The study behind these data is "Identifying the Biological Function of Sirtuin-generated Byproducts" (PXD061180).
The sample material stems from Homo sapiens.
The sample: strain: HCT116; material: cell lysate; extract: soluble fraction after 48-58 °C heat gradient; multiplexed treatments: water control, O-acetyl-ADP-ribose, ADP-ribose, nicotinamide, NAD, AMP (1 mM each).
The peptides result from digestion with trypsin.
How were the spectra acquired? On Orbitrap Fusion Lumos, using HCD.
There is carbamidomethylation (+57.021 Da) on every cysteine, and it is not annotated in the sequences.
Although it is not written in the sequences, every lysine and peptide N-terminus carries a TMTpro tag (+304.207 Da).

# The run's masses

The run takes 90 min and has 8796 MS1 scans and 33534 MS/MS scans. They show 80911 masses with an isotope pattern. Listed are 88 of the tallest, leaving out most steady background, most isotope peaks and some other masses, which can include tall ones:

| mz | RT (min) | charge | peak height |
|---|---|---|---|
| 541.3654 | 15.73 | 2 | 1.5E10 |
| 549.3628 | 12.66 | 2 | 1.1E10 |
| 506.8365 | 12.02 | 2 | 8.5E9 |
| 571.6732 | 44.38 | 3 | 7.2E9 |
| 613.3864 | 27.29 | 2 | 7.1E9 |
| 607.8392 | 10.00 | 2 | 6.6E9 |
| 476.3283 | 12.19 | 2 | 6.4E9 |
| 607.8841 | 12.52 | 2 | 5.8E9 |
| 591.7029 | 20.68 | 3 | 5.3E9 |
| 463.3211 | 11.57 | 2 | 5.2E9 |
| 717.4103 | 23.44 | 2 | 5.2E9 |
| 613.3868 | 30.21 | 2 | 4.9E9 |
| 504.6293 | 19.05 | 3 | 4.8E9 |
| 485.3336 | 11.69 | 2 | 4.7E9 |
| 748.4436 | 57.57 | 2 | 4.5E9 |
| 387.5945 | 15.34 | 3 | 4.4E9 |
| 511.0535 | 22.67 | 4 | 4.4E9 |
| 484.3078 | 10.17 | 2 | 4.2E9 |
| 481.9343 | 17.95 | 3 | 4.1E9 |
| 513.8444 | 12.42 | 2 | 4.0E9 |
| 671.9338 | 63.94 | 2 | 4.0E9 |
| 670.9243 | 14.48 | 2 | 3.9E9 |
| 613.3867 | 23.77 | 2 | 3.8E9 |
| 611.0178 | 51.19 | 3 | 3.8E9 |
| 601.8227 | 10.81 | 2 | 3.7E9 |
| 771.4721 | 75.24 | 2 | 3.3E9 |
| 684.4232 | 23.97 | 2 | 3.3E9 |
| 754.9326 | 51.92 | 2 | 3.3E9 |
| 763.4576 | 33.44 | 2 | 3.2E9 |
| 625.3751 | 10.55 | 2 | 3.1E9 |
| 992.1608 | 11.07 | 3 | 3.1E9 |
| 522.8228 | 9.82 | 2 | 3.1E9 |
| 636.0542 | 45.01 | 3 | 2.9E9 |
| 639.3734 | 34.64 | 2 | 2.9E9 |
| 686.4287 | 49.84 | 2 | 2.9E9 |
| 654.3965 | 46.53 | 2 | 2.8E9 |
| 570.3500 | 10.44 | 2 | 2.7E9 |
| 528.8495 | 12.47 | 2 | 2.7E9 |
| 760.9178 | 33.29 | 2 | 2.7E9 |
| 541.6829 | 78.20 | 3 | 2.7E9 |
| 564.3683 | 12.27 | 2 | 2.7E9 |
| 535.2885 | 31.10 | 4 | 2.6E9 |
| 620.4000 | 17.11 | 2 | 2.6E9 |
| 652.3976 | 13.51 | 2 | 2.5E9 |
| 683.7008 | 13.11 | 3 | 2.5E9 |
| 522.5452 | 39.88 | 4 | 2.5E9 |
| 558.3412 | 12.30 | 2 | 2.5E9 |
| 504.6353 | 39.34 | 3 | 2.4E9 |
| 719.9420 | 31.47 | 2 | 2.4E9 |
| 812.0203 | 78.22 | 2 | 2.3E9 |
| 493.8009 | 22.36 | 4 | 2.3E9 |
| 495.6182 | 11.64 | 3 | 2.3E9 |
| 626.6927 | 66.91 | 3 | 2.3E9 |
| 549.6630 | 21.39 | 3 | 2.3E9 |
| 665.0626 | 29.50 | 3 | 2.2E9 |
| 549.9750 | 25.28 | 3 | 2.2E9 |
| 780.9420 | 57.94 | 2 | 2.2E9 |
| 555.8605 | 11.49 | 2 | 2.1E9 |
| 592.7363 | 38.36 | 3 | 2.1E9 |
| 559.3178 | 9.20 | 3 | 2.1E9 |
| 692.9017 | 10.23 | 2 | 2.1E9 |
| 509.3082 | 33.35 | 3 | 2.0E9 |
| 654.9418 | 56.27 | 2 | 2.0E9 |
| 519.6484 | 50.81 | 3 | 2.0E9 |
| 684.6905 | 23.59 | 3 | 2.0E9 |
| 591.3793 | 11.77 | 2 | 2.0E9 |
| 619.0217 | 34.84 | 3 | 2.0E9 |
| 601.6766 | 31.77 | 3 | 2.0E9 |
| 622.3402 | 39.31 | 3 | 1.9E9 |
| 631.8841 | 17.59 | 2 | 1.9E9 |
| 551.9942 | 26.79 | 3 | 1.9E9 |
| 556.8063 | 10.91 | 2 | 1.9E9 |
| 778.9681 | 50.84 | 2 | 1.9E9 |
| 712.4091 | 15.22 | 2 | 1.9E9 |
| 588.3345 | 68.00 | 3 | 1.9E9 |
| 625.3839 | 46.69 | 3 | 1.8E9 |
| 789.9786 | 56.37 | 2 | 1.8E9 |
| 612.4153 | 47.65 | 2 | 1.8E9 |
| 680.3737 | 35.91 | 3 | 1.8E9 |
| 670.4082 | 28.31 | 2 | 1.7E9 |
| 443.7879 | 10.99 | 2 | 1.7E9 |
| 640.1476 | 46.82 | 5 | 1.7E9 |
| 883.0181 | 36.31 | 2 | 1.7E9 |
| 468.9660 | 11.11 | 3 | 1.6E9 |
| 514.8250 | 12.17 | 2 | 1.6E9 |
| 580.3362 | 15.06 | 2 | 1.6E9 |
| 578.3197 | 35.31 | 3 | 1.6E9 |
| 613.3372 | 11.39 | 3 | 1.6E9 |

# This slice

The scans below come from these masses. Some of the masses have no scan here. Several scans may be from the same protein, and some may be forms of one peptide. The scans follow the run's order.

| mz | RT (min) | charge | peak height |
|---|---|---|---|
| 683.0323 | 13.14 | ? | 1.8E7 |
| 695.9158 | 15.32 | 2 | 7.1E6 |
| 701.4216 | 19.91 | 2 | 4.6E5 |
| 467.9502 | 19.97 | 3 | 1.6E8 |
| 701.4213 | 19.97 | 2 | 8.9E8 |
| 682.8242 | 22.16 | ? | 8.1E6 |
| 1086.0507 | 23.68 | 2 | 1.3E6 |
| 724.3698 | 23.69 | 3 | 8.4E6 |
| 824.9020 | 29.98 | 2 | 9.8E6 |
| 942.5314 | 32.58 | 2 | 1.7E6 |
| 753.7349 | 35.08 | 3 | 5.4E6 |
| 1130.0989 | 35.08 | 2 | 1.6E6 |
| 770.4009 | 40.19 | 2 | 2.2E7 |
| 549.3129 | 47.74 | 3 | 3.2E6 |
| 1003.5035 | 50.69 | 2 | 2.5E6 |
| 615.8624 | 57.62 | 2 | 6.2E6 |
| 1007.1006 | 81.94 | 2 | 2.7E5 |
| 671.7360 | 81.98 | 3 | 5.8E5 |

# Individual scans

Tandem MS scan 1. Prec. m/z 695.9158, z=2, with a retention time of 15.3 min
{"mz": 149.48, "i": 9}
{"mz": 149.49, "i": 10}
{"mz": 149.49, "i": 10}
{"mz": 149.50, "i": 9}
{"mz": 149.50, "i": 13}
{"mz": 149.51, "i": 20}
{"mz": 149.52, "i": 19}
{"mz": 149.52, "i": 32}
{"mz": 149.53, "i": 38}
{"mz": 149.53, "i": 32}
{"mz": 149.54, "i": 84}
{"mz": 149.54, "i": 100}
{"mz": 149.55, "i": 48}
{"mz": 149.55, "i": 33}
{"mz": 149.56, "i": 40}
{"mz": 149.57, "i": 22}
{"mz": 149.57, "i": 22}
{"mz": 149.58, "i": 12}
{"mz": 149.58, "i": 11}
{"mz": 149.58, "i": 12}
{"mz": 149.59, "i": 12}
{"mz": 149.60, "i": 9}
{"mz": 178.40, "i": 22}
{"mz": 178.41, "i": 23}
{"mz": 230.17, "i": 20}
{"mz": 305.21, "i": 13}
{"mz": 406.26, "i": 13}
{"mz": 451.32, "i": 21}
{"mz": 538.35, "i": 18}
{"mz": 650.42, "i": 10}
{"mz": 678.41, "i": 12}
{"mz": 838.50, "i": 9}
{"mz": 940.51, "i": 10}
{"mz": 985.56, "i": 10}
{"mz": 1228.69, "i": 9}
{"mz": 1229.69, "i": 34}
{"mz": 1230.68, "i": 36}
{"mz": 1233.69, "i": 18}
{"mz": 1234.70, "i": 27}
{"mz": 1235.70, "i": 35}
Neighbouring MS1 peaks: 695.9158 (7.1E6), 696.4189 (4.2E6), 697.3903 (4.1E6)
Ion assignments: whole tag = 305.21 | b1 = 406.26 | y1 = 451.32 | y2 = 538.35 | y5 = 838.50 | b6 = 940.51 | y6 = 985.56
Leading candidate: TFNSVSK
Conf.: 65%

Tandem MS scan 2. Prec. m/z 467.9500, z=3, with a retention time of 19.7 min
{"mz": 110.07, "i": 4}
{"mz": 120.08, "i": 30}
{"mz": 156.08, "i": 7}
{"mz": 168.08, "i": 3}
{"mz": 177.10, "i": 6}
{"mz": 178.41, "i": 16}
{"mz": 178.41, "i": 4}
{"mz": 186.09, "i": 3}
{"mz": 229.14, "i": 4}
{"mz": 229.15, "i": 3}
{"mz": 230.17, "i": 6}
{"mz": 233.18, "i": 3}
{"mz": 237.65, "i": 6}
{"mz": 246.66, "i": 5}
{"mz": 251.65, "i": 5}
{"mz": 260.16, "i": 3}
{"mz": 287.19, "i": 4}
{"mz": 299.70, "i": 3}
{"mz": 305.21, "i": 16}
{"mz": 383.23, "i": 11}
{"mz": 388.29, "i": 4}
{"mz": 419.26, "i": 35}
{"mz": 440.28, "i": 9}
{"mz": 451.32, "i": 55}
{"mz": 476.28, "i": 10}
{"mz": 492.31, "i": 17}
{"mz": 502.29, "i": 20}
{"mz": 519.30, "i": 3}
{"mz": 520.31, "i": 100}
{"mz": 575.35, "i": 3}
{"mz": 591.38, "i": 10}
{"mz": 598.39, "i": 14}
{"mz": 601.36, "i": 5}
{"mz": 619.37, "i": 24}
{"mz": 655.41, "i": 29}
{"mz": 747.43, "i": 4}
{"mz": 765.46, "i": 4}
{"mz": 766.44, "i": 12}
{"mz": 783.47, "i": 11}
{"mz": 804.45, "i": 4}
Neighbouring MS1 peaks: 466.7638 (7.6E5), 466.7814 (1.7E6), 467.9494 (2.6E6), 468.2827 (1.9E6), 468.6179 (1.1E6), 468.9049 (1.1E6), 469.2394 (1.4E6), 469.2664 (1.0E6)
Ion assignments: imm F = 120.08 | internal QG = 186.09 | y2++ = 299.70 | whole tag = 305.21 | b1 = 419.26 | y1 = 451.32 | a2 = 492.31 | b2-H2O = 502.29 | b2 = 520.31 | a3 = 591.38 | y2 = 598.39 | b3-H2O = 601.36 | b3 = 619.37 | y3 = 655.41 | b4 = 747.43 | y4-H2O = 765.46 | y4-NH3 = 766.44 | y4 = 783.47 | b5 = 804.45
Leading candidate: NTVQGFK
Conf.: 99%
From: Heat shock 70 kDa protein 4 (HSPA4, P34932)

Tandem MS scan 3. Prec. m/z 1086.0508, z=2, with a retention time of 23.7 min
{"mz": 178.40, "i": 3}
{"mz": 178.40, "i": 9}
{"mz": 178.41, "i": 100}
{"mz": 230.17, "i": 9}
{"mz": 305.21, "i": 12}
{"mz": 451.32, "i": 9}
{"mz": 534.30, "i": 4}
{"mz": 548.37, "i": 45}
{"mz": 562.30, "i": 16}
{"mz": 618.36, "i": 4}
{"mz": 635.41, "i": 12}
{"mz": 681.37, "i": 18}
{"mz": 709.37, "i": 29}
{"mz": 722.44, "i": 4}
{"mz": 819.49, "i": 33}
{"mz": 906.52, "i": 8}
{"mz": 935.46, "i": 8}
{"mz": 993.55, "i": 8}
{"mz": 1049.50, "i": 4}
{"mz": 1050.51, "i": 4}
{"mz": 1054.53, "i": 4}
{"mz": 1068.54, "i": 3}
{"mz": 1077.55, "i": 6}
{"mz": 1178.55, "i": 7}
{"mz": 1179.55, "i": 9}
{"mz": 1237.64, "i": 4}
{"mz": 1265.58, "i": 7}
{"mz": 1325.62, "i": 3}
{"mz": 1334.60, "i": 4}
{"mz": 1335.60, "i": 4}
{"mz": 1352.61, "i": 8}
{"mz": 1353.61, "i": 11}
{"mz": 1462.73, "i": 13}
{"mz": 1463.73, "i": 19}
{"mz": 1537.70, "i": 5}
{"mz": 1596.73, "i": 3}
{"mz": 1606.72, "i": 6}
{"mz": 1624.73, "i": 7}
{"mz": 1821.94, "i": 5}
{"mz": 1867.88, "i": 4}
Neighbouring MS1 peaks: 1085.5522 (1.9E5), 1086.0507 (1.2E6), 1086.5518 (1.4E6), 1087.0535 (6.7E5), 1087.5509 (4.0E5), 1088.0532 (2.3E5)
Ion assignments: whole tag = 305.21 | y1 = 451.32 | a2 = 534.30 | y2 = 548.37 | b2 = 562.30 | y3 = 635.41 | a3 = 681.37 | b3 = 709.37 | y4 = 722.44 | y5 = 819.49 | y6 = 906.52 | b5 = 935.46 | y7 = 993.55 | b6 = 1049.50 | b6 M+1 = 1050.51 | b7 = 1178.55 | b7 M+1 = 1179.55 | b8 = 1265.58 | b9-H2O = 1334.60 | b9-H2O M+1 = 1335.60 | b9 = 1352.61 | b9 M+1 = 1353.61 | y11 = 1462.73 | y11 M+1 = 1463.73
Leading candidate: PCFPENESSPSSPK
Conf.: 99%
From: Rho GTPase-activating protein 12 (ARHGAP12, Q8IWW6)

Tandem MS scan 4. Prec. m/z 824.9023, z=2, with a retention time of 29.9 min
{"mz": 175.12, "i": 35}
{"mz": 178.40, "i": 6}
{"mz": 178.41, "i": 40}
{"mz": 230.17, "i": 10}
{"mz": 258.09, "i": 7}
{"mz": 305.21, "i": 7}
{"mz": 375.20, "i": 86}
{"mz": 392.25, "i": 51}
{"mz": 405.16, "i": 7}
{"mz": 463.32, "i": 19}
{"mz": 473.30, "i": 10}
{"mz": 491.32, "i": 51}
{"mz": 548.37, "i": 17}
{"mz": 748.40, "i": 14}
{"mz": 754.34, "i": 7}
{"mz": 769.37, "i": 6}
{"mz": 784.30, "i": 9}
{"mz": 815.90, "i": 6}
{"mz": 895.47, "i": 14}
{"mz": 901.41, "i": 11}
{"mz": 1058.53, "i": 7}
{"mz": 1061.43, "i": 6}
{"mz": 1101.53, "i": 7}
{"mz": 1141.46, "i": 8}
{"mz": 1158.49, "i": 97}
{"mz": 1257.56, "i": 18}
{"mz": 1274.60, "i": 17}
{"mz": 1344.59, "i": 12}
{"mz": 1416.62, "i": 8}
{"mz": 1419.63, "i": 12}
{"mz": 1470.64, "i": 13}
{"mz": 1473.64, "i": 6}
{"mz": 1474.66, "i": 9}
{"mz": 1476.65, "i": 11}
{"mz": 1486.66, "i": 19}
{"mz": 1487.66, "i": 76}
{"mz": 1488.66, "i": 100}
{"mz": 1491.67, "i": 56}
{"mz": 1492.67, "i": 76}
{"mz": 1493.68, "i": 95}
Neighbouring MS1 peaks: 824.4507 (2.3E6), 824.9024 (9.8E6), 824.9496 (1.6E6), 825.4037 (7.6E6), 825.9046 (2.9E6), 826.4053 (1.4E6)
Ion assignments: y1 = 175.12 | internal PC = 258.09 | whole tag = 305.21 | y3 = 375.20 | b1 = 392.25 | internal PCF = 405.16 | a2 = 463.32 | b2-H2O = 473.30 | b2 = 491.32 | b4 = 748.40 | y6 = 754.34 | internal PCFYTD = 784.30 | precursor-H2O++ = 815.90 | b5 = 895.47 | y7 = 901.41 | b6 = 1058.53 | y8 = 1061.43 | y9-NH3 = 1141.46 | y9 = 1158.49 | y10 = 1257.56 | b8 = 1274.60
Leading candidate: SVPCFYTDAER
Conf.: 99%
From: Heat shock 70 kDa protein 4 (HSPA4, P34932)

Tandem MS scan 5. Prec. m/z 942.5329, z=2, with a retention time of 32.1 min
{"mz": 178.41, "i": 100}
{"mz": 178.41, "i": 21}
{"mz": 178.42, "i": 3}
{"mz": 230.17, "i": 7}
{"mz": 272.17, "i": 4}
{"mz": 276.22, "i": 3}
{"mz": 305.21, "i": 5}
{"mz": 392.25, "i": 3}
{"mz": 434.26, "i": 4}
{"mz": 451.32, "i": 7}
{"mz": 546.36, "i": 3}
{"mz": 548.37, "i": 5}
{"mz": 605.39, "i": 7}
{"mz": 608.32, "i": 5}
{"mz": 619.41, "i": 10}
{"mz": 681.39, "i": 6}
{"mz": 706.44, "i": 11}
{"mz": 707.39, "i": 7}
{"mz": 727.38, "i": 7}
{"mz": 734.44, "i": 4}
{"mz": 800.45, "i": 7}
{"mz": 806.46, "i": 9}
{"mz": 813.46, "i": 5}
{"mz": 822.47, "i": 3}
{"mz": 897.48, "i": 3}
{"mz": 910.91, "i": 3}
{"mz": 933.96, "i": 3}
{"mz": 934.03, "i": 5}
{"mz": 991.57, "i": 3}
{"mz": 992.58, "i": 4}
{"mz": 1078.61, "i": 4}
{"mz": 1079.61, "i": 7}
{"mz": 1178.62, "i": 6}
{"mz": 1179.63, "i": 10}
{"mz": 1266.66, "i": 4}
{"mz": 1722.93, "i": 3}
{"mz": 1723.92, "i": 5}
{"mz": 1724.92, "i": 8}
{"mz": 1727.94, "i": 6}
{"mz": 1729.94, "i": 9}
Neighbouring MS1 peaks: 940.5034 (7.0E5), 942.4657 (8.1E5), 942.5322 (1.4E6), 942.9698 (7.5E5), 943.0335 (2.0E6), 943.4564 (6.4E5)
Ion assignments: whole tag = 305.21 | b1 = 392.25 | y1 = 451.32 | b3 = 608.32 | y3 = 619.41 | y4 = 706.44 | b4 = 707.39 | b5 = 806.46 | y7 = 991.57 | y8 = 1078.61 | b9 = 1178.62
Leading candidate: SESVVSGLDSPAK
Conf.: 98%
From: Citron Rho-interacting kinase (CIT, O14578)

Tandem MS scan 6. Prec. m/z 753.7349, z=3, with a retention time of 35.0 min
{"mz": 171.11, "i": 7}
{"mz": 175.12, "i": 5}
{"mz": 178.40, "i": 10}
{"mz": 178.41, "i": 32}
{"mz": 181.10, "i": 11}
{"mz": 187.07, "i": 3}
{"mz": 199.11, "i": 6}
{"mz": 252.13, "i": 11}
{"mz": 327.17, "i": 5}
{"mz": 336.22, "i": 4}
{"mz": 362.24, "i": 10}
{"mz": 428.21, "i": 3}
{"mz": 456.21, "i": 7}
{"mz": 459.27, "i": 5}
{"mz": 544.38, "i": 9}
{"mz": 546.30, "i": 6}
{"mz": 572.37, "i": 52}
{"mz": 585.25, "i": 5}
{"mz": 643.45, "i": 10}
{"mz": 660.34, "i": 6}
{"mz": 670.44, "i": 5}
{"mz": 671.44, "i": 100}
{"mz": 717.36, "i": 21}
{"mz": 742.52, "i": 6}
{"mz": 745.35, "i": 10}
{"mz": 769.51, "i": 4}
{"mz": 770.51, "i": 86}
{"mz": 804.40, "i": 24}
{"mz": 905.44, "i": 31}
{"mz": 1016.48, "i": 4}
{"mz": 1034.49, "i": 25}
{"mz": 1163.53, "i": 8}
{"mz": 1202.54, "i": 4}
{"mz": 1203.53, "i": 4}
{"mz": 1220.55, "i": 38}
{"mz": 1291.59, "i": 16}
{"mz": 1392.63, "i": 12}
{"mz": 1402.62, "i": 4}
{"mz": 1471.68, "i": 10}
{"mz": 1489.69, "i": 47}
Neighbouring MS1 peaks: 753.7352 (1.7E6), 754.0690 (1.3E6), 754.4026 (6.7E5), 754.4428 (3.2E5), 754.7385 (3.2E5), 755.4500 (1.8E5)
Ion assignments: internal PT-CO = 171.11 | y1 = 175.12 | internal PT-H2O = 181.10 | internal GE = 187.07 | internal PT = 199.11 | internal PTAG = 327.17 | b1 = 362.24 | internal PTAGE = 456.21 | y4 = 459.27 | a3 = 544.38 | y5 = 546.30 | b3 = 572.37 | internal PTAGEE = 585.25 | a4 = 643.45 | y6 = 660.34 | b4 = 671.44 | y7 = 717.36 | a5 = 742.52 | y15++ = 745.35 | b5 = 770.51 | y8 = 804.40 | y9 = 905.44 | y10-H2O = 1016.48 | y10 = 1034.49 | y11 = 1163.53 | y12-H2O = 1202.54 | y12-NH3 = 1203.53 | y12 = 1220.55 | y13 = 1291.59 | y14 = 1392.63 | y15-H2O = 1471.68 | y15 = 1489.69
Leading candidate: GPIVVPTAGEETSGNSGNLR
Conf.: 99%
From: Cytosolic carboxypeptidase 1 (AGTPBP1, Q9UPW5)

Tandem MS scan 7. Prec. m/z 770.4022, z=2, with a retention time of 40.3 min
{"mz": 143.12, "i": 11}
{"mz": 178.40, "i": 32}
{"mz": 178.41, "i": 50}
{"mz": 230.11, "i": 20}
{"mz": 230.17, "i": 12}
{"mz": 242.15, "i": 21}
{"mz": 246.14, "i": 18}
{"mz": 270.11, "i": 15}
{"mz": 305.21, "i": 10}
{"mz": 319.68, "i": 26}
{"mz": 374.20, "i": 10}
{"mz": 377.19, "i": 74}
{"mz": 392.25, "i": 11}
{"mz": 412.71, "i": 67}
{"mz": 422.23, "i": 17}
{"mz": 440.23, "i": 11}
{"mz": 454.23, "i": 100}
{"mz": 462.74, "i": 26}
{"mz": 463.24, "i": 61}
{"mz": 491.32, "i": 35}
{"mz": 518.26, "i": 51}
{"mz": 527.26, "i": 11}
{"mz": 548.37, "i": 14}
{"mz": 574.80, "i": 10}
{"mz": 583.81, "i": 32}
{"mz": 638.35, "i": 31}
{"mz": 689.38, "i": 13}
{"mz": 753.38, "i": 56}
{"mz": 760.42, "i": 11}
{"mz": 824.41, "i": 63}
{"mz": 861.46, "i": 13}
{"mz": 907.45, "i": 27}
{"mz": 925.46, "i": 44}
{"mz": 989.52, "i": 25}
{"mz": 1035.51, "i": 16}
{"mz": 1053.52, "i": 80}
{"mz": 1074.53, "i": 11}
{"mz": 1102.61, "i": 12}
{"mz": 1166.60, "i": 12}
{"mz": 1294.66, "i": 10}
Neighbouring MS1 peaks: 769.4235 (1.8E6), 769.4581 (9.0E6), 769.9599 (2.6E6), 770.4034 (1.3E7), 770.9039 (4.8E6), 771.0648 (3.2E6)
Ion assignments: internal IAG = 242.15 | y2 = 246.14 | whole tag = 305.21 | y4 = 374.20 | b1 = 392.25 | b2 = 491.32 | b3 = 638.35 | b4-CH4SO = 689.38 | b4 = 753.38 | b5-CH4SO = 760.42 | b5 = 824.41 | b6-CH4SO = 861.46 | b6-H2O = 907.45 | b6 = 925.46 | b7-CH4SO = 989.52 | b7-H2O = 1035.51 | b7 = 1053.52 | b8-CH4SO = 1102.61 | b8 = 1166.60 | b10 = 1294.66
Leading candidate: SVM[+15.9949]DATQIAGLN
Conf.: 99%
From: Heat shock 70 kDa protein 4 (HSPA4, P34932)

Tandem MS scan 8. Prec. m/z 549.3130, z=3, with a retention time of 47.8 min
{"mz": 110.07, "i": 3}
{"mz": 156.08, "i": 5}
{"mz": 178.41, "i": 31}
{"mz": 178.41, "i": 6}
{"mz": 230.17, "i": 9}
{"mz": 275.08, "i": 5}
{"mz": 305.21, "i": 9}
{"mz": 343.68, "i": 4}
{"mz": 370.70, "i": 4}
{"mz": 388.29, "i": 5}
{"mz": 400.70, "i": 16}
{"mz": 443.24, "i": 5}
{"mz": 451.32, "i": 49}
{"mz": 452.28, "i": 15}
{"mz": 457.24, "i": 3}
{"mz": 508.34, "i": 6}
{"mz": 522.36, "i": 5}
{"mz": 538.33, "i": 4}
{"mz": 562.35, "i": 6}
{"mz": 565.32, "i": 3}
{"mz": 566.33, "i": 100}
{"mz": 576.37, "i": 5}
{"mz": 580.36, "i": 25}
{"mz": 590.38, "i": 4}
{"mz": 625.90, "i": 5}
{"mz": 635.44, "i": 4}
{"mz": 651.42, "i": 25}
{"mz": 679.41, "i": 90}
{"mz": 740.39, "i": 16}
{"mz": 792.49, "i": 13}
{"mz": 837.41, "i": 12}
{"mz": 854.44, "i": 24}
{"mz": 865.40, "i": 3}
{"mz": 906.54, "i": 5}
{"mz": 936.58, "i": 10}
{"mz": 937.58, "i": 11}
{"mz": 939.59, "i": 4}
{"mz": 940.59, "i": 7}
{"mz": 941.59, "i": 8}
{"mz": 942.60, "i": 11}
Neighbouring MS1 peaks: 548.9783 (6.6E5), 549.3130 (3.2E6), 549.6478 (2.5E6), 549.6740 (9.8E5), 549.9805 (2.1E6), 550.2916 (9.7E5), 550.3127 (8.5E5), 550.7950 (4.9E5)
Ion assignments: internal NC = 275.08 | whole tag = 305.21 | y3++ = 370.70 | y1 = 451.32 | b1 = 452.28 | a2 = 538.33 | y2-H2O = 562.35 | b2 = 566.33 | y2 = 580.36 | a3 = 651.42 | b3 = 679.41 | y3 = 740.39 | b4 = 792.49 | y4-NH3 = 837.41 | y4 = 854.44 | b5 = 906.54
Leading candidate: FNIINCEK
Conf.: 99%
From: Cytosolic carboxypeptidase 1 (AGTPBP1, Q9UPW5) (or a close relative)

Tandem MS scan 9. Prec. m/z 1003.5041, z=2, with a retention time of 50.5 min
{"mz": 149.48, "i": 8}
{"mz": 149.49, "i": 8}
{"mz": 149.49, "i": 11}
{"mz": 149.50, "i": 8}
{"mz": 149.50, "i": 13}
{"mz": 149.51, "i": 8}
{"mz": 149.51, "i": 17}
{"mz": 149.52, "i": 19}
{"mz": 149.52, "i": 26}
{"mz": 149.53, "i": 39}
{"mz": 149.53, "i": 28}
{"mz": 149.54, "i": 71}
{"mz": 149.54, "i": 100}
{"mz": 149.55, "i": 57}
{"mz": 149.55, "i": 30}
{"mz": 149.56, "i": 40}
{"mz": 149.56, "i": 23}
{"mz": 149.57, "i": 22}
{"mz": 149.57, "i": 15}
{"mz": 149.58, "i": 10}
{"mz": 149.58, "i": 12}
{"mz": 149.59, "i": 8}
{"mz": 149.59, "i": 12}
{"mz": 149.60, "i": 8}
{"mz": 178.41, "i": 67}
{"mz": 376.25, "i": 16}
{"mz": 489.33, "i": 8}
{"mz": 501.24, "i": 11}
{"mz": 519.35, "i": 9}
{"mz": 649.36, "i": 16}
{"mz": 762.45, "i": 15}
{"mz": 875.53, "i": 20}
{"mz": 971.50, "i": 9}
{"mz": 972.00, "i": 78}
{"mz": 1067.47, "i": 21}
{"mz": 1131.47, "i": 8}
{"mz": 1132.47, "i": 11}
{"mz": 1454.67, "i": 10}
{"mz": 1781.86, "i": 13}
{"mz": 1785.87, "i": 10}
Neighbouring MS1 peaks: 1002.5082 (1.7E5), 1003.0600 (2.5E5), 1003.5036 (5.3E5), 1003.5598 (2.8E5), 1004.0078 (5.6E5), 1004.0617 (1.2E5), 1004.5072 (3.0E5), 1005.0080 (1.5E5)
Ion assignments: b1 = 376.25 | b2 = 489.33 | y4-CH4SO = 501.24 | b3 = 649.36 | b4 = 762.45 | b5 = 875.53 | precursor-CH4SO++ = 971.50 | y9-CH4SO = 1067.47 | y9 = 1131.47
Leading candidate: ALCILPQPEDM[+15.9949]NER
Conf.: 75%
From: Protein diaphanous homolog 1 (DIAPH1, O60610), if the peptide is right

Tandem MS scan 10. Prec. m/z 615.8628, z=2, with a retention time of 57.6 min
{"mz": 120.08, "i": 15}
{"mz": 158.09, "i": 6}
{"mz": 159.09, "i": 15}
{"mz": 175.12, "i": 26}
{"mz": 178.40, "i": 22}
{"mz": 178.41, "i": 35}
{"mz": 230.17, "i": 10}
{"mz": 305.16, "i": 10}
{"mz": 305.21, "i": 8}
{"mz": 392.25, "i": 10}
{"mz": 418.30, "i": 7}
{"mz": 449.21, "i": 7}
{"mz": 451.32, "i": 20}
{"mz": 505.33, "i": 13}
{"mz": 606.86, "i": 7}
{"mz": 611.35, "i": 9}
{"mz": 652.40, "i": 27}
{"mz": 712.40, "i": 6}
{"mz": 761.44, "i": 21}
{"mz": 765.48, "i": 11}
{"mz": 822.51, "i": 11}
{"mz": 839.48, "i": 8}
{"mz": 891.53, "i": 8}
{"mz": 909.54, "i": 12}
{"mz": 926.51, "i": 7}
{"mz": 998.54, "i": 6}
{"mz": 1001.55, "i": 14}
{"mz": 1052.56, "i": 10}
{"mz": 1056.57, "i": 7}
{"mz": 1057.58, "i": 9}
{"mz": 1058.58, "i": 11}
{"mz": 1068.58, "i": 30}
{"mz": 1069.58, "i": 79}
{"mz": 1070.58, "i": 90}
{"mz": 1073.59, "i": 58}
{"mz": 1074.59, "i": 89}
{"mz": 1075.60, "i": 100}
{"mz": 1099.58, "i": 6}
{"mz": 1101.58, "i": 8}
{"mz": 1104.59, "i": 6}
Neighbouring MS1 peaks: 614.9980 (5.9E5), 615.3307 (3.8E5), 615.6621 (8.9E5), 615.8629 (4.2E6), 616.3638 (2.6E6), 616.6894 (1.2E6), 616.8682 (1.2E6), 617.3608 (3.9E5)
Ion assignments: imm F = 120.08 | y1-NH3 = 158.09 | y1 = 175.12 | y2-NH3 = 305.16 | whole tag = 305.21 | b1 = 392.25 | y4-NH3 = 449.21 | b2 = 505.33 | precursor-H2O++ = 606.86 | b3 = 652.40 | b4 = 765.48 | b5 = 822.51 | y7 = 839.48 | b6-H2O = 891.53 | b6 = 909.54
Leading candidate: SIFLGSFR
Conf.: 99%
From: Protein diaphanous homolog 1 (DIAPH1, O60610)

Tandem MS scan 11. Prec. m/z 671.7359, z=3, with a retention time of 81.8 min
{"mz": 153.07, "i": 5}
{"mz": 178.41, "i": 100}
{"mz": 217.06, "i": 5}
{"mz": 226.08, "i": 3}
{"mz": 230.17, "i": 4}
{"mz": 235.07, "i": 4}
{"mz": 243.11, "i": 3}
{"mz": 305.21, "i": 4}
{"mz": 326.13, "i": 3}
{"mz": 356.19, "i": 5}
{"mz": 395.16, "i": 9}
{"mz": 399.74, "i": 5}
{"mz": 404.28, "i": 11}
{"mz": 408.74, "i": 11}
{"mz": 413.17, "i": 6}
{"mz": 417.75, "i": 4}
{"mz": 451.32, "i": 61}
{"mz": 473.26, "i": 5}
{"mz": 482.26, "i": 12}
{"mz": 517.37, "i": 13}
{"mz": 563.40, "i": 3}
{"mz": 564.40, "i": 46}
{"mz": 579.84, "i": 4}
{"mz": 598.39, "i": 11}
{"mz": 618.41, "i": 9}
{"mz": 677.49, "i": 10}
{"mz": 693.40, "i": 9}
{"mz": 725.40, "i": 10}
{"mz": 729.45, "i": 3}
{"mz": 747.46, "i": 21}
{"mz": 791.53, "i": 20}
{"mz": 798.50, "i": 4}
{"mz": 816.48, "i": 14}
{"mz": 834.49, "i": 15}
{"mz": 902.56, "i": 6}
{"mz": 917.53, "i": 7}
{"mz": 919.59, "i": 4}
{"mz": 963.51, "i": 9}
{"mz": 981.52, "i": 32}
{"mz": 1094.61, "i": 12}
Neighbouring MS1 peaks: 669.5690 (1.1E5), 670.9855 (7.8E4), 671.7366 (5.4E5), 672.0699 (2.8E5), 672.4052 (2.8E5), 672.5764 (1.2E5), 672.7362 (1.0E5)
Ion assignments: internal SM[+15.9949]-H2O = 217.06 | internal SM[+15.9949] = 235.07 | internal QN = 243.11 | whole tag = 305.21 | internal IQN = 356.19 | b1 = 404.28 | y1 = 451.32 | b2 = 517.37 | y2 = 564.40 | b3 = 618.41 | y3 = 677.49 | b4-H2O = 729.45 | b4 = 747.46 | y4 = 791.53 | b5-H2O = 816.48 | b5 = 834.49 | y5-NH3 = 902.56 | b6-CH4SO = 917.53 | y5 = 919.59 | b6-H2O = 963.51 | b6 = 981.52 | b7 = 1094.61
Leading candidate: VLTESM[+15.9949]IQNLIK
Conf.: 99%
From: Protein diaphanous homolog 1 (DIAPH1, O60610)

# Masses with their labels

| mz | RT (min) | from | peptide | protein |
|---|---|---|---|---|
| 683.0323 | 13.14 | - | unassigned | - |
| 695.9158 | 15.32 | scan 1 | TFNSVSK (uncertain) | - |
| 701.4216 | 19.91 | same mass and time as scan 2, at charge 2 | NTVQGFK | HSPA4 |
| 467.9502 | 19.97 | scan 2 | NTVQGFK | HSPA4 |
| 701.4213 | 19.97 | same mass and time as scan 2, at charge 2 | NTVQGFK | HSPA4 |
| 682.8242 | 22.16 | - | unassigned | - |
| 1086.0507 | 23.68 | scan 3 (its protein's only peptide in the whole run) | PCFPENESSPSSPK | ARHGAP12 (rests on one peptide) |
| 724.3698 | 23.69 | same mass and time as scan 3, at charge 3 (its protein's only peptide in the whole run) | PCFPENESSPSSPK | ARHGAP12 (rests on one peptide) |
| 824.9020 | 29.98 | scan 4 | SVPCFYTDAER | HSPA4 |
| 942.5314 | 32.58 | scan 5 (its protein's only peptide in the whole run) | SESVVSGLDSPAK | CIT (rests on one peptide) |
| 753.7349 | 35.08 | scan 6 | GPIVVPTAGEETSGNSGNLR | AGTPBP1 |
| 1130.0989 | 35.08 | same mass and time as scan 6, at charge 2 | GPIVVPTAGEETSGNSGNLR | AGTPBP1 |
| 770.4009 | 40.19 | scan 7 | SVM[+15.9949]DATQIAGLN | HSPA4 |
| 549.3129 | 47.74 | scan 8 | FNIINCEK | AGTPBP1 (or a close relative) |
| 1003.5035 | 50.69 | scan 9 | ALCILPQPEDM[+15.9949]NER (uncertain) | DIAPH1, if the peptide is right |
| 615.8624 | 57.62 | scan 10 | SIFLGSFR | DIAPH1 |
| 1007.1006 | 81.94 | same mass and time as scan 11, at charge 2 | VLTESM[+15.9949]IQNLIK | DIAPH1 |
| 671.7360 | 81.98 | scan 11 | VLTESM[+15.9949]IQNLIK | DIAPH1 |

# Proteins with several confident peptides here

- Scans 2, 4 and 7: 3 peptides of Heat shock 70 kDa protein 4 (HSPA4, P34932). These scans cover residues 62-68, 143-153 and 155-166 of its 840 residues.
- Scans 6 and 8: 2 peptides of Cytosolic carboxypeptidase 1 (AGTPBP1, Q9UPW5). These scans cover residues 454-473 and 764-771 of its 1226 residues. 1 of the peptides could also come from a close relative.
- Scans 10 and 11: 2 peptides of Protein diaphanous homolog 1 (DIAPH1, O60610). These scans cover residues 861-868 and 885-896 of its 1272 residues. Scan 9 may belong here too.